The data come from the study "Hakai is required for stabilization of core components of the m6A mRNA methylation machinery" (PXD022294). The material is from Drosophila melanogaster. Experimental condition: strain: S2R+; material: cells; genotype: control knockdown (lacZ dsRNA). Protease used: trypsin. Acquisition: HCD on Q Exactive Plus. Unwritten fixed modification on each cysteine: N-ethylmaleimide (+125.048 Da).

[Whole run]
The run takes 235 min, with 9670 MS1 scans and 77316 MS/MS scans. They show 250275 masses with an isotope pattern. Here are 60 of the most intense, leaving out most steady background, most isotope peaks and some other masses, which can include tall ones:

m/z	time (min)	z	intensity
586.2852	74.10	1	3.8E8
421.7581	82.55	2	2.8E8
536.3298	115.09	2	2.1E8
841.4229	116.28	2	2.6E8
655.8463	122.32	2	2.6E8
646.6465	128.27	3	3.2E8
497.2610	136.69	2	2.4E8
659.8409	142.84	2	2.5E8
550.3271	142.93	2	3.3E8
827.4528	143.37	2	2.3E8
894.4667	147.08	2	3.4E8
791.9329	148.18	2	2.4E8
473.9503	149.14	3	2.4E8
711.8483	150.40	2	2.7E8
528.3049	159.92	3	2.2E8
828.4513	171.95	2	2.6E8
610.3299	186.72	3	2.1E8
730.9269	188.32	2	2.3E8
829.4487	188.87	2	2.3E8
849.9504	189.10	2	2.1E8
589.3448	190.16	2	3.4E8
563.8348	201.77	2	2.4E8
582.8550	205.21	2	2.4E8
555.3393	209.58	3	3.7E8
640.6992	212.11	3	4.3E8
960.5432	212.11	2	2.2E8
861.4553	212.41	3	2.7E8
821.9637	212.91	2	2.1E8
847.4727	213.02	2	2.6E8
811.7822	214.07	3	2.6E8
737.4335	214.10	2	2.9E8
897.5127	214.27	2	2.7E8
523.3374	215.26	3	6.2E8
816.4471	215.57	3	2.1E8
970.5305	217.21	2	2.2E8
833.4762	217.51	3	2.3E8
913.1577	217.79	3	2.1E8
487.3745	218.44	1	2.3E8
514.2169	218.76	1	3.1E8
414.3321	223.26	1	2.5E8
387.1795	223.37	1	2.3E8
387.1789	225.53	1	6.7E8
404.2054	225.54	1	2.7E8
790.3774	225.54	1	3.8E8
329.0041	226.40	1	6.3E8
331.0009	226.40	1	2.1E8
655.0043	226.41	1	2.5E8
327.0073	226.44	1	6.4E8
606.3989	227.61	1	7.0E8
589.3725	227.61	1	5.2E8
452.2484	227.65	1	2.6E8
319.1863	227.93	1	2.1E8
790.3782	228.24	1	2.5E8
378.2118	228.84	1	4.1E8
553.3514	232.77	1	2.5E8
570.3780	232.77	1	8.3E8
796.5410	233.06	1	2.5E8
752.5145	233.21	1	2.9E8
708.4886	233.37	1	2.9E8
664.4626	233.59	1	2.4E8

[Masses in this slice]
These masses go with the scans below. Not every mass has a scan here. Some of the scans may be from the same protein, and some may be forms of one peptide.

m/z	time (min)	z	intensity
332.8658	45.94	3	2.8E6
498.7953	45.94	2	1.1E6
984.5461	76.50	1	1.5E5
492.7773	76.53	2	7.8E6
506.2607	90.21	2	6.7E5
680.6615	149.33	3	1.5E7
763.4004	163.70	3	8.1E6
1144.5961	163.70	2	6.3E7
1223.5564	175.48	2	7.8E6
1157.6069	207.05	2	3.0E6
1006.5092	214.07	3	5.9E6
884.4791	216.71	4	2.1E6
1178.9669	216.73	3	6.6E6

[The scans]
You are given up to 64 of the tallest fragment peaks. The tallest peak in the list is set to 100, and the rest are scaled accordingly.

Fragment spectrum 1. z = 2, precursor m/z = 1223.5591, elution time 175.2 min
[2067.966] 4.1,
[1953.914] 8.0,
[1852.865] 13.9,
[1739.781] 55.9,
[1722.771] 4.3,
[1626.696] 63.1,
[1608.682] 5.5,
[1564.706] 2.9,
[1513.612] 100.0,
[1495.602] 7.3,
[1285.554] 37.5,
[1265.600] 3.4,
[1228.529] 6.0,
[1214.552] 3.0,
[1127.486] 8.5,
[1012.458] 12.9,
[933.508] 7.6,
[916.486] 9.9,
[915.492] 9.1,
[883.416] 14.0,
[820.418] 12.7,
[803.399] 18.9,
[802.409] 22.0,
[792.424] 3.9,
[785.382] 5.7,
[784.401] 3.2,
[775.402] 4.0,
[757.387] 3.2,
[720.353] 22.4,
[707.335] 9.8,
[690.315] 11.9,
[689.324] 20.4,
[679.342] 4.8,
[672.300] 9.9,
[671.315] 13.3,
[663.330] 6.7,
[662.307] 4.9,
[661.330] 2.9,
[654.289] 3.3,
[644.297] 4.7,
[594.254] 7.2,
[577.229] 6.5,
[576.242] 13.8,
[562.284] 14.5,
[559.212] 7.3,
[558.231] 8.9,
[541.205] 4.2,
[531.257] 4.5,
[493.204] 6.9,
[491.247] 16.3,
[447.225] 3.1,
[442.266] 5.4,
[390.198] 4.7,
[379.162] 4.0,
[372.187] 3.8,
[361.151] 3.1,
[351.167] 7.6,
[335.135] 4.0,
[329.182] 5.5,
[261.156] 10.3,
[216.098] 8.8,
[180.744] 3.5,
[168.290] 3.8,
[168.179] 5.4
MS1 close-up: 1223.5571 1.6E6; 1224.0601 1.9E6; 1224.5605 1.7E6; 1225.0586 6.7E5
Leading candidate: SAGYNTLLICGTDEYGTATENK - 99%
Source protein: Methionine--tRNA ligase, cytoplasmic (MetRS, A1ZBE9)
Matched peaks:
  216.098 b3
  261.156 y2
  329.182 int. NTL
  335.135 int. GYN
  351.167 a4
  361.151 b4-18
  372.187 y3-18
  379.162 b4
  390.198 y3
  442.266 int. NTLL
  491.247 y4
  493.204 b5
  562.284 y5
  576.242 b6-18
  577.229 b6-17
  594.254 b6
  663.330 y6
  679.342 a7
  689.324 b7-18
  690.315 b7-17
  707.335 b7
  720.353 y7
  792.424 a8
  802.409 b8-18
  803.399 b8-17
  820.418 b8
  883.416 y8
  915.492 b9-18
  916.486 b9-17
  933.508 b9
  1012.458 y9
  1127.486 y10
  1214.552 parent-18^2+
  1228.529 y11
  1285.554 y12
  1495.602 y13-18
  1513.612 y13
  1608.682 y14-18
  1626.696 y14
  1739.781 y15
  1852.865 y16
  1953.914 y17
  2067.966 y18

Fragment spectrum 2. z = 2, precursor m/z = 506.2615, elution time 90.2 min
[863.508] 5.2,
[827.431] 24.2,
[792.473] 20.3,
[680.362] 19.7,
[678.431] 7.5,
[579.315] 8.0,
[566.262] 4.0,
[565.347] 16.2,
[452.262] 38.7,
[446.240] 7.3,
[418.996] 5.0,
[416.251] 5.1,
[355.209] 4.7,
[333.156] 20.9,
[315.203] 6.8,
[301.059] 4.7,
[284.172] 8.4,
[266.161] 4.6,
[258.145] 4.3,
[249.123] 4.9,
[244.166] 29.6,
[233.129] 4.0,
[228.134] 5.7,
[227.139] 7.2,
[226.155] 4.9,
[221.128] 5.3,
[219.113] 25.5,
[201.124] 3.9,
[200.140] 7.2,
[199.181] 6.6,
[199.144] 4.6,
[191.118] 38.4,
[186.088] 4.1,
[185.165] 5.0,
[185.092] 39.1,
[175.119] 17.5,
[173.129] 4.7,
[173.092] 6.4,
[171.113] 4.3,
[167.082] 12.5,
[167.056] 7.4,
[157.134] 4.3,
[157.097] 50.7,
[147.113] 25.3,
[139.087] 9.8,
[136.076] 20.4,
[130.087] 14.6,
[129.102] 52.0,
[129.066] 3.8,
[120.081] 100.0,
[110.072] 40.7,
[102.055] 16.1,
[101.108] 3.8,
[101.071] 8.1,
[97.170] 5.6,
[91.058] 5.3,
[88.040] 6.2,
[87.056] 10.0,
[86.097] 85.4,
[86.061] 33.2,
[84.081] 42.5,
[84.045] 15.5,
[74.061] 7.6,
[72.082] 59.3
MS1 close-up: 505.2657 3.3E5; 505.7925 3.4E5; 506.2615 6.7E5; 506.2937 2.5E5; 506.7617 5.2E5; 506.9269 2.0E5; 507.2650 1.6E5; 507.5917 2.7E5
Leading candidate: (+42.01)-AAFTYTAPK - 80%
Source protein: Methionine--tRNA ligase, cytoplasmic (MetRS, A1ZBE9), if the peptide is right
Matched peaks:
  74.061 T immonium
  84.081 K-17 immonium
  86.061 a1
  101.108 K immonium
  120.081 F immonium
  129.102 y1-18
  130.087 y1-17
  136.076 Y immonium
  147.113 y1
  157.097 a2
  167.082 b2-18
  185.092 b2
  226.155 y2-18
  227.139 y2-17
  244.166 y2
  315.203 y3
  416.251 y4
  579.315 y5
  680.362 y6
  827.431 y7

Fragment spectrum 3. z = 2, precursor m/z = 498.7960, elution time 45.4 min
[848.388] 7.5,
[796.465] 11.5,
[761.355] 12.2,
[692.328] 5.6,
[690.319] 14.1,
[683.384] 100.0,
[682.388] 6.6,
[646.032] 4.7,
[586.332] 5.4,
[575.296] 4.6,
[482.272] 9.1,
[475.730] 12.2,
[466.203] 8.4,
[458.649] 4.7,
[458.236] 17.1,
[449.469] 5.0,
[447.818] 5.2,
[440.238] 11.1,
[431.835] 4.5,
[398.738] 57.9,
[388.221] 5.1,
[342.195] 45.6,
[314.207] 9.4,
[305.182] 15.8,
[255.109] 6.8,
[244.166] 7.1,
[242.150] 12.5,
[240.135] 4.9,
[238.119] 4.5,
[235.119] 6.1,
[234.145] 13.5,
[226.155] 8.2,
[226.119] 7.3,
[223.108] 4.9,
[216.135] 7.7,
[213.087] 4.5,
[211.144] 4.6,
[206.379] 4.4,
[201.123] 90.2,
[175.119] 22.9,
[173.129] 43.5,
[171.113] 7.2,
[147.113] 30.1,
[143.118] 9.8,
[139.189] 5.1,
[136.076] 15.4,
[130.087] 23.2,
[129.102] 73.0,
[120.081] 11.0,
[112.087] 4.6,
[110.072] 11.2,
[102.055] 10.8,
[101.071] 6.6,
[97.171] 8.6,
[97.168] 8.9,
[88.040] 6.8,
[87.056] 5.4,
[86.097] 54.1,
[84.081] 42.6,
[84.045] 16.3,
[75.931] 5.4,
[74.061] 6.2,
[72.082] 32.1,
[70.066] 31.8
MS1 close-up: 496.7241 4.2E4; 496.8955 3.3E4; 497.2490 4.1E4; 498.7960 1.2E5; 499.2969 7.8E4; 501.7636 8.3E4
Leading candidate: TVLPKPGER - 98%
Source protein: Methionine--tRNA ligase, cytoplasmic (MetRS, A1ZBE9)
Matched peaks:
  70.066 P immonium
  72.082 V immonium
  74.061 a1
  84.045 E-18 immonium
  84.081 K-17 immonium
  86.097 L/I immonium
  102.055 E immonium
  112.087 R-17 immonium
  173.129 a2
  175.119 y1
  201.123 b2
  211.144 int. LP
  226.155 int. PK
  314.207 b3
  342.195 y6^2+
  398.738 y7^2+
  458.236 y4
  586.332 y5
  683.384 y6
  796.465 y7

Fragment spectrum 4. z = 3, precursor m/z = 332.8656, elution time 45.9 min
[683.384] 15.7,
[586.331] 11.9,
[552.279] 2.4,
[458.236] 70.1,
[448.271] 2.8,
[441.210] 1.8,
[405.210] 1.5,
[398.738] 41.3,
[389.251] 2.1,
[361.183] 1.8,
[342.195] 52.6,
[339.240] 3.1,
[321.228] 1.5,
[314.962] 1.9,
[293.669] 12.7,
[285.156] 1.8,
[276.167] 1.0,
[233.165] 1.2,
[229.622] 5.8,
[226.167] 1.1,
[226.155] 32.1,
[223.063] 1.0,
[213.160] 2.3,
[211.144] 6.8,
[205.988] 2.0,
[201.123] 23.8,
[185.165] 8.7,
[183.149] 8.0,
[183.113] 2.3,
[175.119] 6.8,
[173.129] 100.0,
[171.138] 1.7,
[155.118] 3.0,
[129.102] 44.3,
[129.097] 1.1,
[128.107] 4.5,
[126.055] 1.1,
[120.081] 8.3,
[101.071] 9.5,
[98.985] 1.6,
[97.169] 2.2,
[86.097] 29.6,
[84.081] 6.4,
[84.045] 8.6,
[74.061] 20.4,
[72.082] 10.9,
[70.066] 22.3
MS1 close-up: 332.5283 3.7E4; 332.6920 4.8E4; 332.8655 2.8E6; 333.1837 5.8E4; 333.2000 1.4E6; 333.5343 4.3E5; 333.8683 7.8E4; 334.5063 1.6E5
The same neutral mass as scan 3, at another charge and at about the same time. The peaks in common include scan 3's b2, y1, y4, y5, y6, y6^2+ and y7^2+.
Leading candidate: TVLPKPGER - 99%
Source protein: Methionine--tRNA ligase, cytoplasmic (MetRS, A1ZBE9)
Matched peaks:
  70.066 P immonium
  72.082 V immonium
  74.061 a1
  84.045 E-18 immonium
  84.081 K-17 immonium
  86.097 L/I immonium
  173.129 a2
  175.119 y1
  183.113 b2-18
  183.149 int. LP-28
  185.165 int. VL-28
  201.123 b2
  211.144 int. LP
  213.160 int. VL
  226.155 int. PK
  229.622 y4^2+
  285.156 y5-17^2+
  293.669 y5^2+
  339.240 int. LPK
  342.195 y6^2+
  361.183 y3
  398.738 y7^2+
  441.210 y4-17
  448.271 y8^2+
  458.236 y4
  586.331 y5
  683.384 y6

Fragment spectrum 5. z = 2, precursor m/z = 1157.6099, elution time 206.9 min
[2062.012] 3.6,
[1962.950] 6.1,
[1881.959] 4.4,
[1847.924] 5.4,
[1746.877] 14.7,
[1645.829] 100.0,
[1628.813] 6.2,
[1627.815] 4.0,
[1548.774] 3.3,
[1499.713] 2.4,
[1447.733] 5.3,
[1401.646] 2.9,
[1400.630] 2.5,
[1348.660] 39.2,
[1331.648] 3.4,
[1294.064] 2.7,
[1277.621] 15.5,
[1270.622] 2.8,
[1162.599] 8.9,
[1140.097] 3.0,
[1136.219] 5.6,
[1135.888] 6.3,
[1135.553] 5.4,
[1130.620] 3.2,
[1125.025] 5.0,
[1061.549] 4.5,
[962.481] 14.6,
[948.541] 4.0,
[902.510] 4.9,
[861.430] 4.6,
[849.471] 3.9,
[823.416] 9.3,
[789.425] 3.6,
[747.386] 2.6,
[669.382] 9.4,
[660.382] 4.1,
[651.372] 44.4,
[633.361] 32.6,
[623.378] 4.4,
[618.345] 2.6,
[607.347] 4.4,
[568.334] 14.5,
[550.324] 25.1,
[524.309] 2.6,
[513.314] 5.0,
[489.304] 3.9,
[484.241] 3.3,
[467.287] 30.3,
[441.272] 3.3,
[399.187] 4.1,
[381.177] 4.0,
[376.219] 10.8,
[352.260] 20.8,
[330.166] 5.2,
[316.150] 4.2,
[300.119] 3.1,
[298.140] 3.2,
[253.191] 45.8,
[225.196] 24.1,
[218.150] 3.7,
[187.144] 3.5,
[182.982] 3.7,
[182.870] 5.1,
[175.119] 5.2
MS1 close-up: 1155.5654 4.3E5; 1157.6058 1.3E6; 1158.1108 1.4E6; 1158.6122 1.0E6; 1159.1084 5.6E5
Leading candidate: (+26.02)-LLVDTTPTVADTVTNEEISAAK - 85%
Source protein: Methionine--tRNA ligase, cytoplasmic (MetRS, A1ZBE9)
Matched peaks:
  218.150 y2
  225.196 a2
  253.191 b2
  298.140 int. VDT-18
  316.150 int. VDT
  330.166 int. EIS
  352.260 b3
  376.219 y4
  467.287 b4
  484.241 int. PTVAD
  489.304 y5
  550.324 b5-18
  568.334 b5
  618.345 y6
  651.372 b6-18
  669.382 b6
  747.386 y7
  823.416 y16^2+
  849.471 b8-18
  861.430 y8
  948.541 b9-18
  962.481 y9
  1061.549 y10
  1162.599 y11
  1277.621 y12
  1348.660 y13
  1447.733 y14
  1548.774 y15
  1627.815 y16-18
  1628.813 y16-17
  1645.829 y16
  1746.877 y17
  1847.924 y18
  1962.950 y19
  2062.012 y20

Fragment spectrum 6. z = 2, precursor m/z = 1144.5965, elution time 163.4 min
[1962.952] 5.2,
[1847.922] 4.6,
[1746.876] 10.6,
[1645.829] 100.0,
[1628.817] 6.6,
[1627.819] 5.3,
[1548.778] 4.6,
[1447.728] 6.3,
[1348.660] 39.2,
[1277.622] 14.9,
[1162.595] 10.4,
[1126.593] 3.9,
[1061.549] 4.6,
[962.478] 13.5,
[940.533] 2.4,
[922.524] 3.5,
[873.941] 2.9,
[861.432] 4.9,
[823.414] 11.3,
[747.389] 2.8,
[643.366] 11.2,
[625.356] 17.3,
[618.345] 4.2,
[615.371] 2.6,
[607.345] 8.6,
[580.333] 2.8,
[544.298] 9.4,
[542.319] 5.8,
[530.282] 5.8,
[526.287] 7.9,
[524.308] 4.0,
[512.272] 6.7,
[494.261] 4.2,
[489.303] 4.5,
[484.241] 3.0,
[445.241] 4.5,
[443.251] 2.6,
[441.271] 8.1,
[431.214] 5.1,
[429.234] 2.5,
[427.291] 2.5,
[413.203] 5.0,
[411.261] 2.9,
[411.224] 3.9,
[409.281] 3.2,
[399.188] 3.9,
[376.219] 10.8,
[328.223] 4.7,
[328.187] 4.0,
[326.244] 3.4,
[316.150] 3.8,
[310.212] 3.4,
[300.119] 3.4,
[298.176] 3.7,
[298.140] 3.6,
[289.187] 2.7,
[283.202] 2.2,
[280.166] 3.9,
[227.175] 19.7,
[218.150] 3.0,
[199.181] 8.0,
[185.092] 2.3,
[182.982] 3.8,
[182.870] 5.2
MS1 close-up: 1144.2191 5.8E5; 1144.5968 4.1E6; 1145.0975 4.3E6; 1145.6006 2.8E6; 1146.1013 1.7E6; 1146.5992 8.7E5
Relative to scan 5, the neutral mass is about 26.03 Da lighter. Recurring here: scan 5's y13, y14, y15, y16, y16^2+, y17, y18 and y19. Shifted by that mass: that scan's b4 to 441.271, b5 to 542.319, b6 to 643.366.
Leading candidate: LLVDTTPTVADTVTNEEISAAK - 99%
Source protein: Methionine--tRNA ligase, cytoplasmic (MetRS, A1ZBE9)
Matched peaks:
  199.181 a2
  218.150 y2
  227.175 b2
  280.166 int. PTV-18
  289.187 y3
  298.140 int. VDT-18
  298.176 int. PTV
  316.150 int. VDT
  326.244 b3
  328.187 int. LVD
  376.219 y4
  429.234 int. LVDT
  441.271 b4
  484.241 int. PTVAD
  489.303 y5
  524.308 b5-18
  542.319 b5
  615.371 a6
  618.345 y6
  625.356 b6-18
  643.366 b6
  747.389 y7
  823.414 y16^2+
  861.432 y8
  873.941 y17^2+
  922.524 b9-18
  940.533 b9
  962.478 y9
  1061.549 y10
  1126.593 b11
  1162.595 y11
  1277.622 y12
  1348.660 y13
  1447.728 y14
  1548.778 y15
  1627.819 y16-18
  1628.817 y16-18 M+1
  1645.829 y16
  1746.876 y17
  1847.922 y18
  1962.952 y19

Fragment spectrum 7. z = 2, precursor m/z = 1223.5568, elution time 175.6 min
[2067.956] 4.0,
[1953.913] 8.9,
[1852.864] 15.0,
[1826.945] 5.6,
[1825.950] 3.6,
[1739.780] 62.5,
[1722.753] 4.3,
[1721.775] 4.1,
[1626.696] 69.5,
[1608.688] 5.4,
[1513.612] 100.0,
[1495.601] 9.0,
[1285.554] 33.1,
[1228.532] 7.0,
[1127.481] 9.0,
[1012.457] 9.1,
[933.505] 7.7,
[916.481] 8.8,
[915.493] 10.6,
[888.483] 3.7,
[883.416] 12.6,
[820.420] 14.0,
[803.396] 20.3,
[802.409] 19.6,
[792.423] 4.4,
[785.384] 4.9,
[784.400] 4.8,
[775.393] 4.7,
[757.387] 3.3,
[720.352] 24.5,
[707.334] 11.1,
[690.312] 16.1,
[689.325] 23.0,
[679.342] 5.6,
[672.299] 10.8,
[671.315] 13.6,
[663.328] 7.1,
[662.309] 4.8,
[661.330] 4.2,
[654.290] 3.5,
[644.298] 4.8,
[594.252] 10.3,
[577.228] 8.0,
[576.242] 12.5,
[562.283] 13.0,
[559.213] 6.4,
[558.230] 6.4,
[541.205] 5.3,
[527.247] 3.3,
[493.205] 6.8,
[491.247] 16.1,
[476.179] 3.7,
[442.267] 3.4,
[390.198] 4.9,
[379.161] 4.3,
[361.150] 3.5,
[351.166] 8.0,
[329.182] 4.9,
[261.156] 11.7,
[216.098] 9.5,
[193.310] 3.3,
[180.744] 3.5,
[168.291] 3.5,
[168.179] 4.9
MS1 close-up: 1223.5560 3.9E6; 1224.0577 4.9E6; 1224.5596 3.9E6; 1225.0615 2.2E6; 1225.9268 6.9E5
The same precursor as scan 1 and at about the same time. Shared peaks include scan 1's y11, y12, y13, y14, y15, y16, y17 and y18.
Leading candidate: SAGYNTLLICGTDEYGTATENK - 99%
Source protein: Methionine--tRNA ligase, cytoplasmic (MetRS, A1ZBE9)
Matched peaks:
  216.098 b3
  261.156 y2
  329.182 int. NTL
  351.166 a4
  361.150 b4-18
  379.161 b4
  390.198 y3
  442.267 int. NTLL
  476.179 b5-17
  491.247 y4
  493.205 b5
  562.283 y5
  576.242 b6-18
  577.228 b6-17
  594.252 b6
  663.328 y6
  679.342 a7
  689.325 b7-18
  690.312 b7-17
  707.334 b7
  720.352 y7
  792.423 a8
  802.409 b8-18
  803.396 b8-17
  820.420 b8
  883.416 y8
  915.493 b9-18
  916.481 b9-17
  933.505 b9
  1012.457 y9
  1127.481 y10
  1228.532 y11
  1285.554 y12
  1495.601 y13-18
  1513.612 y13
  1608.688 y14-18
  1626.696 y14
  1721.775 y15-18
  1722.753 y15-17
  1739.780 y15
  1852.864 y16
  1953.913 y17
  2067.956 y18

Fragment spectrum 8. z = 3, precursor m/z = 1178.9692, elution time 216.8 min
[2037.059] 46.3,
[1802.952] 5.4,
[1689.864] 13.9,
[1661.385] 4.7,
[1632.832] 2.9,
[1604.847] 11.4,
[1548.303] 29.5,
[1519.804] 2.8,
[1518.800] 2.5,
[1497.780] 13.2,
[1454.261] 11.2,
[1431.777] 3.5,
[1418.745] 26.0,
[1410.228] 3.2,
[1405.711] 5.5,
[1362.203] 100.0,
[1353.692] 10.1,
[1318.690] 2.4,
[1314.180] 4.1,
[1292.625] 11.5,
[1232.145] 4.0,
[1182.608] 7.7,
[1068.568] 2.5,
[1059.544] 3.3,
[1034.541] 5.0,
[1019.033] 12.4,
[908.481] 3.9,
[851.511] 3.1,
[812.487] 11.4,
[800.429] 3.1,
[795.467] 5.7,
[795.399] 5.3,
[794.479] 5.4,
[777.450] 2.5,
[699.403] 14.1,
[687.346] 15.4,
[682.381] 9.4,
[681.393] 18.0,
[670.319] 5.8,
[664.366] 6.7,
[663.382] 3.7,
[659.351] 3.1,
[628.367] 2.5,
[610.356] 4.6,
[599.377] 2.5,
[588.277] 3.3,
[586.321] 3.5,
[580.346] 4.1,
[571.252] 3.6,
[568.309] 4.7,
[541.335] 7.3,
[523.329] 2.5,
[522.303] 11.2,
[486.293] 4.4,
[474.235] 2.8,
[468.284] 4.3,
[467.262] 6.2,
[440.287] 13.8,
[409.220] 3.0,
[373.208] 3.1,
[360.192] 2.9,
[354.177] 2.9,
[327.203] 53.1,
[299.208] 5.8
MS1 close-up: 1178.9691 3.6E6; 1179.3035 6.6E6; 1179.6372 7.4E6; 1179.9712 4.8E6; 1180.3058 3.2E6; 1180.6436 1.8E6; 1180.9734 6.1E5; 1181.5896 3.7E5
Leading candidate: NVLITSALPYVNNVPHLGNIIGCVLSADIYAR - 99%
Source protein: Methionine--tRNA ligase, cytoplasmic (MetRS, A1ZBE9)
Matched peaks:
  299.208 a3
  327.203 b3
  360.192 int. PYV
  373.208 int. ITSA
  409.220 y3
  440.287 b4
  474.235 int. PYVN
  522.303 y4
  523.329 b5-18
  541.335 b5
  588.277 int. PYVNN
  610.356 b6-18
  628.367 b6
  681.393 b7-18
  682.381 b7-17
  687.346 int. PYVNNV
  699.403 b7
  794.479 b8-18
  795.399 y7
  795.467 b8-17
  812.487 b8
  908.481 y8
  1019.033 y18^2+
  1068.568 y19^2+
  1182.608 y21^2+
  1232.145 y22^2+
  1292.625 y11
  1353.692 y24-17^2+
  1362.203 y24^2+
  1405.711 y12
  1410.228 y25-17^2+
  1418.745 y25^2+
  1454.261 y26^2+
  1497.780 y27^2+
  1518.800 y13
  1519.804 y13 M+1
  1548.303 y28^2+
  1604.847 y29^2+
  1632.832 y14
  1661.385 y30^2+
  1689.864 y15
  1802.952 y16
  2037.059 y18

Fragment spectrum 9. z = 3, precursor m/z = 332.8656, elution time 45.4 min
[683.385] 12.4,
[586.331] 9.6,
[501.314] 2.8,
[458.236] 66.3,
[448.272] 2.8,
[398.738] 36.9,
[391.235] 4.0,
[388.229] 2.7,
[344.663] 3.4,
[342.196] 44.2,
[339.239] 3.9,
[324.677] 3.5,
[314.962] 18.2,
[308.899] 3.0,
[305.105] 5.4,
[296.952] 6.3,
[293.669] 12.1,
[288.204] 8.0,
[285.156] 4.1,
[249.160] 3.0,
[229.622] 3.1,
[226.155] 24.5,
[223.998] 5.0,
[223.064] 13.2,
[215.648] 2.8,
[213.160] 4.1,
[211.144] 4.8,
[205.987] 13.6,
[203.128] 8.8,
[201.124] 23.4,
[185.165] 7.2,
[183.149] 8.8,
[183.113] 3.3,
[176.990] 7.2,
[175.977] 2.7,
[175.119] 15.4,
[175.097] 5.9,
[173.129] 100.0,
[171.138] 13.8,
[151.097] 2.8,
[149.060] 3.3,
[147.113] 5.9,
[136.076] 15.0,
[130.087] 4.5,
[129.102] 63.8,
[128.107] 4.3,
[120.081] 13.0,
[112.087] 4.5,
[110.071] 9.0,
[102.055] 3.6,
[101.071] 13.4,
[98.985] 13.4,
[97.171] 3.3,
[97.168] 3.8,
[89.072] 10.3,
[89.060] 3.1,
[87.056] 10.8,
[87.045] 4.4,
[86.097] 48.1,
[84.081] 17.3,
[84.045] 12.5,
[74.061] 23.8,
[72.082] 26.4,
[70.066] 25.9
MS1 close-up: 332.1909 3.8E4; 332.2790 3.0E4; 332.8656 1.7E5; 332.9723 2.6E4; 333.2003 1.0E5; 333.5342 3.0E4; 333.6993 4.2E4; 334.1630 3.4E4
Same precursor as scan 4 and at about the same time. The peaks in common include that scan's y4, y4^2+, y5, y5^2+, y6, y6^2+, y7^2+ and y8^2+.
Leading candidate: TVLPKPGER - 99%
Source protein: Methionine--tRNA ligase, cytoplasmic (MetRS, A1ZBE9)
Matched peaks:
  70.066 P immonium
  72.082 V immonium
  74.061 a1
  84.045 E-18 immonium
  84.081 K-17 immonium
  86.097 L/I immonium
  102.055 E immonium
  112.087 R-17 immonium
  173.129 a2
  175.119 y1
  183.113 b2-18
  183.149 int. LP-28
  185.165 int. VL-28
  201.124 b2
  211.144 int. LP
  213.160 int. VL
  226.155 int. PK
  229.622 y4^2+
  285.156 y5-17^2+
  293.669 y5^2+
  339.239 int. LPK
  342.196 y6^2+
  398.738 y7^2+
  448.272 y8^2+
  458.236 y4
  586.331 y5
  683.385 y6

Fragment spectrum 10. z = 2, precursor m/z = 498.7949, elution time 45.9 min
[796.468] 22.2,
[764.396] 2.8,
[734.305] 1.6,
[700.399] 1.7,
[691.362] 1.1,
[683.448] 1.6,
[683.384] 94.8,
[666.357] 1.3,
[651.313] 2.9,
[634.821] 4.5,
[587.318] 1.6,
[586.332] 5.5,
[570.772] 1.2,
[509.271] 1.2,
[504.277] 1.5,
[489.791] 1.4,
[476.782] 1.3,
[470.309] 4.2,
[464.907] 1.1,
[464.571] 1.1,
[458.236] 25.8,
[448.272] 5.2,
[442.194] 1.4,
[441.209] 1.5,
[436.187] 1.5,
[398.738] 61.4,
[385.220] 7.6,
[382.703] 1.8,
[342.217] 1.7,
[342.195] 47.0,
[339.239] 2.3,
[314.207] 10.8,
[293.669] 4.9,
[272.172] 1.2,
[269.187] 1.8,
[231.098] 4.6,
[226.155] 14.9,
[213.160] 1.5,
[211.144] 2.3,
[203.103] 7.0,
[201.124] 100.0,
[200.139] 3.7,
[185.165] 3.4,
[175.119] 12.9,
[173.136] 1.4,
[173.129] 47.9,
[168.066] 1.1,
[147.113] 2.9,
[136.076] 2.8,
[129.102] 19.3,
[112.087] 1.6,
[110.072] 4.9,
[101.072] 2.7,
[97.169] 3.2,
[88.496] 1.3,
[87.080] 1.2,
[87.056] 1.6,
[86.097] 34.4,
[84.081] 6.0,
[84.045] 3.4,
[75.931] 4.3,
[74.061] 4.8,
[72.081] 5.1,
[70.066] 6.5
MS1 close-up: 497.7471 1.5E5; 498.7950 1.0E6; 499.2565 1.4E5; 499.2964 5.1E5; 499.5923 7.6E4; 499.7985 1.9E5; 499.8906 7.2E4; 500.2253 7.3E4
Same neutral mass as scan 4, in a different charge state and at about the same time. Recurring here: that scan's y1, y4, y5, y5^2+, y6, y6^2+, y7^2+ and y8^2+.
Leading candidate: TVLPKPGER - 99%
Source protein: Methionine--tRNA ligase, cytoplasmic (MetRS, A1ZBE9)
Matched peaks:
  70.066 P immonium
  72.081 V immonium
  74.061 a1
  84.045 E-18 immonium
  84.081 K-17 immonium
  86.097 L/I immonium
  112.087 R-17 immonium
  173.129 a2
  175.119 y1
  185.165 int. VL-28
  201.124 b2
  211.144 int. LP
  213.160 int. VL
  226.155 int. PK
  293.669 y5^2+
  314.207 b3
  339.239 int. LPK
  342.195 y6^2+
  398.738 y7^2+
  441.209 y4-17
  448.272 y8^2+
  458.236 y4
  489.791 parent-18^2+
  509.271 int. PKPGE
  586.332 y5
  666.357 y6-17
  683.384 y6
  796.468 y7

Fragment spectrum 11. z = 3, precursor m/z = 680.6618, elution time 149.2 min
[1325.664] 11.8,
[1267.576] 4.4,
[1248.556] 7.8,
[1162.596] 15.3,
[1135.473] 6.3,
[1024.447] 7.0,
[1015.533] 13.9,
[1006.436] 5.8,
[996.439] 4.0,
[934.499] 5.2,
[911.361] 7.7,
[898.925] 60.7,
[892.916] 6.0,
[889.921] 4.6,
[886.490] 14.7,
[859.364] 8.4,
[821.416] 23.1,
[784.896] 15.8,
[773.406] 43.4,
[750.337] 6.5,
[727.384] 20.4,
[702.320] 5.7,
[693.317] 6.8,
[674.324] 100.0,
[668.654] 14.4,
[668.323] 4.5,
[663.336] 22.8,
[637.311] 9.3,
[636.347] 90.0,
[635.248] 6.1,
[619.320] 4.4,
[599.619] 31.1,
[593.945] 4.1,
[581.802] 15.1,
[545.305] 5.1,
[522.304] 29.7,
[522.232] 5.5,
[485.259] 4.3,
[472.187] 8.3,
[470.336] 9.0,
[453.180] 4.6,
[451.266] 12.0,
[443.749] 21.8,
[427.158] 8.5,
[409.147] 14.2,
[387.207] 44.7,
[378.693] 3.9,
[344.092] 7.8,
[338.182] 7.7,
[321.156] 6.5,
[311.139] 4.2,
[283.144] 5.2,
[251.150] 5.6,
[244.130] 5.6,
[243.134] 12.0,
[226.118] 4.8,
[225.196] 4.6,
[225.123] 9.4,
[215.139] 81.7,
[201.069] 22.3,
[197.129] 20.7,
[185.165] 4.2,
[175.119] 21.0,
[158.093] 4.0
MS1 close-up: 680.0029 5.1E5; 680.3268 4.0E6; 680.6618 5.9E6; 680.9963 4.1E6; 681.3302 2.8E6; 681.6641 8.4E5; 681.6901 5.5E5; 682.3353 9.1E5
Leading candidate: EICDKYFELHNAIYR picked at isotope +1 - 99%
Source protein: Methionine--tRNA ligase, cytoplasmic (MetRS, A1ZBE9)
Matched peaks:
  158.093 y1-17
  175.119 y1
  215.139 a2
  225.123 b2-18
  243.134 b2
  244.130 int. DK
  251.150 int. LH
  283.144 int. YF-28
  311.139 int. YF
  321.156 y2-17
  338.182 y2
  344.092 int. CD
  378.693 y6-17^2+
  387.207 y6^2+
  443.749 y7^2+
  451.266 y3
  453.180 b3-18
  472.187 int. CDK
  522.304 y4
  581.802 y9^2+
  599.619 y13^3+
  619.320 y5-17
  635.248 int. CDKY
  636.347 y5
  637.311 y14^3+
  663.336 y10^2+
  674.324 parent-18^3+
  693.317 b10-18^2+
  702.320 b10^2+
  727.384 y11^2+
  750.337 b11-18^2+
  773.406 y6
  784.896 y12^2+
  859.364 b6-18
  886.490 y7
  889.921 y13-18^2+
  898.925 y13^2+
  1006.436 b7-18
  1015.533 y8
  1024.447 b7
  1135.473 b8-18
  1162.596 y9
  1248.556 b9-18
  1325.664 y10

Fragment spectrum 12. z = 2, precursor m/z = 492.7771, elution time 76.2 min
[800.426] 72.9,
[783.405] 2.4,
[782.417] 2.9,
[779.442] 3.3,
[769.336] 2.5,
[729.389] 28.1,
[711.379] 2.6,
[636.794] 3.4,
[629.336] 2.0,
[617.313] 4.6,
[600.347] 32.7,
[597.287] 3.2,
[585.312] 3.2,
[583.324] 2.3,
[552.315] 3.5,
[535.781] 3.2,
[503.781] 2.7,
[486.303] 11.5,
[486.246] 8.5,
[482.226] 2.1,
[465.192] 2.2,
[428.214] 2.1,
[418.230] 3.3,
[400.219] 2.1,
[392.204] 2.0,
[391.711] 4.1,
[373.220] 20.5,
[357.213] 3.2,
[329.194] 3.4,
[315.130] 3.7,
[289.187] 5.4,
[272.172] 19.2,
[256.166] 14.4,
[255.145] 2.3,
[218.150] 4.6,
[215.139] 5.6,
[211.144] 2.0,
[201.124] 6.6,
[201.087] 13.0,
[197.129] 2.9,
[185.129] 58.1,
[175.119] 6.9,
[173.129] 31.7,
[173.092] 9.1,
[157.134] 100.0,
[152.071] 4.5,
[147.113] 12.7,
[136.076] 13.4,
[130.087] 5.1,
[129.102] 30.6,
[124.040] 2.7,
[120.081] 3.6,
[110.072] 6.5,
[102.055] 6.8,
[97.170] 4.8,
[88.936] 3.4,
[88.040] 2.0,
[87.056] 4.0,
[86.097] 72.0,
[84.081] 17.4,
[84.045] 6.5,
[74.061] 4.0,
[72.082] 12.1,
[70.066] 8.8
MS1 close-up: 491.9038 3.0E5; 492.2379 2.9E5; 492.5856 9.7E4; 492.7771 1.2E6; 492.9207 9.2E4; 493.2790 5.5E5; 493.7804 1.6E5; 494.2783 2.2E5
Leading candidate: ALAENLTPR - 99%
Source protein: Methionine--tRNA ligase, cytoplasmic (MetRS, A1ZBE9)
Matched peaks:
  70.066 P immonium
  74.061 T immonium
  84.045 E-18 immonium
  86.097 L/I immonium
  87.056 N immonium
  102.055 E immonium
  157.134 a2
  173.092 int. AE-28
  175.119 y1
  185.129 b2
  197.129 int. LT-18
  201.087 int. AE
  215.139 int. LT
  255.145 y2-17
  256.166 b3
  272.172 y2
  315.130 int. AEN
  373.220 y3
  391.711 y7-18^2+
  392.204 y7-17^2+
  428.214 int. LAEN
  482.226 b5-17
  486.303 y4
  583.324 y5-17
  600.347 y5
  711.379 y6-18
  729.389 y6
  782.417 y7-18
  783.405 y7-17
  800.426 y7

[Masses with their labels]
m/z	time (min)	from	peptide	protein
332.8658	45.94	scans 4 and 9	TVLPKPGER	MetRS
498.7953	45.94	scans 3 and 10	TVLPKPGER	MetRS
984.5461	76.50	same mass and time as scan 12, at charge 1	ALAENLTPR	MetRS
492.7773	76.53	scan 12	ALAENLTPR	MetRS
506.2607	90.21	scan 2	(+42.01)-AAFTYTAPK (uncertain)	MetRS, if the peptide is right
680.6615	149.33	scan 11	EICDKYFELHNAIYR picked at isotope +1	MetRS
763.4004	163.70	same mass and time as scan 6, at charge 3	LLVDTTPTVADTVTNEEISAAK	MetRS
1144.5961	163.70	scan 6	LLVDTTPTVADTVTNEEISAAK	MetRS
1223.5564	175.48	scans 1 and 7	SAGYNTLLICGTDEYGTATENK	MetRS
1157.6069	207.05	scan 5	(+26.02)-LLVDTTPTVADTVTNEEISAAK	MetRS
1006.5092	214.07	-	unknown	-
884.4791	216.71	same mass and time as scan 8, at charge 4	NVLITSALPYVNNVPHLGNIIGCVLSADIYAR	MetRS
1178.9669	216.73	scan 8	NVLITSALPYVNNVPHLGNIIGCVLSADIYAR	MetRS

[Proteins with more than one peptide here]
- Scans 1, 3, 4, 5, 6, 7, 8, 9, 10, 11 and 12: 6 peptides of Methionine--tRNA ligase, cytoplasmic (MetRS, A1ZBE9). These scans cover residues 209-230, 246-286 and 290-335 of its 1022 residues. Scan 2 may belong here too.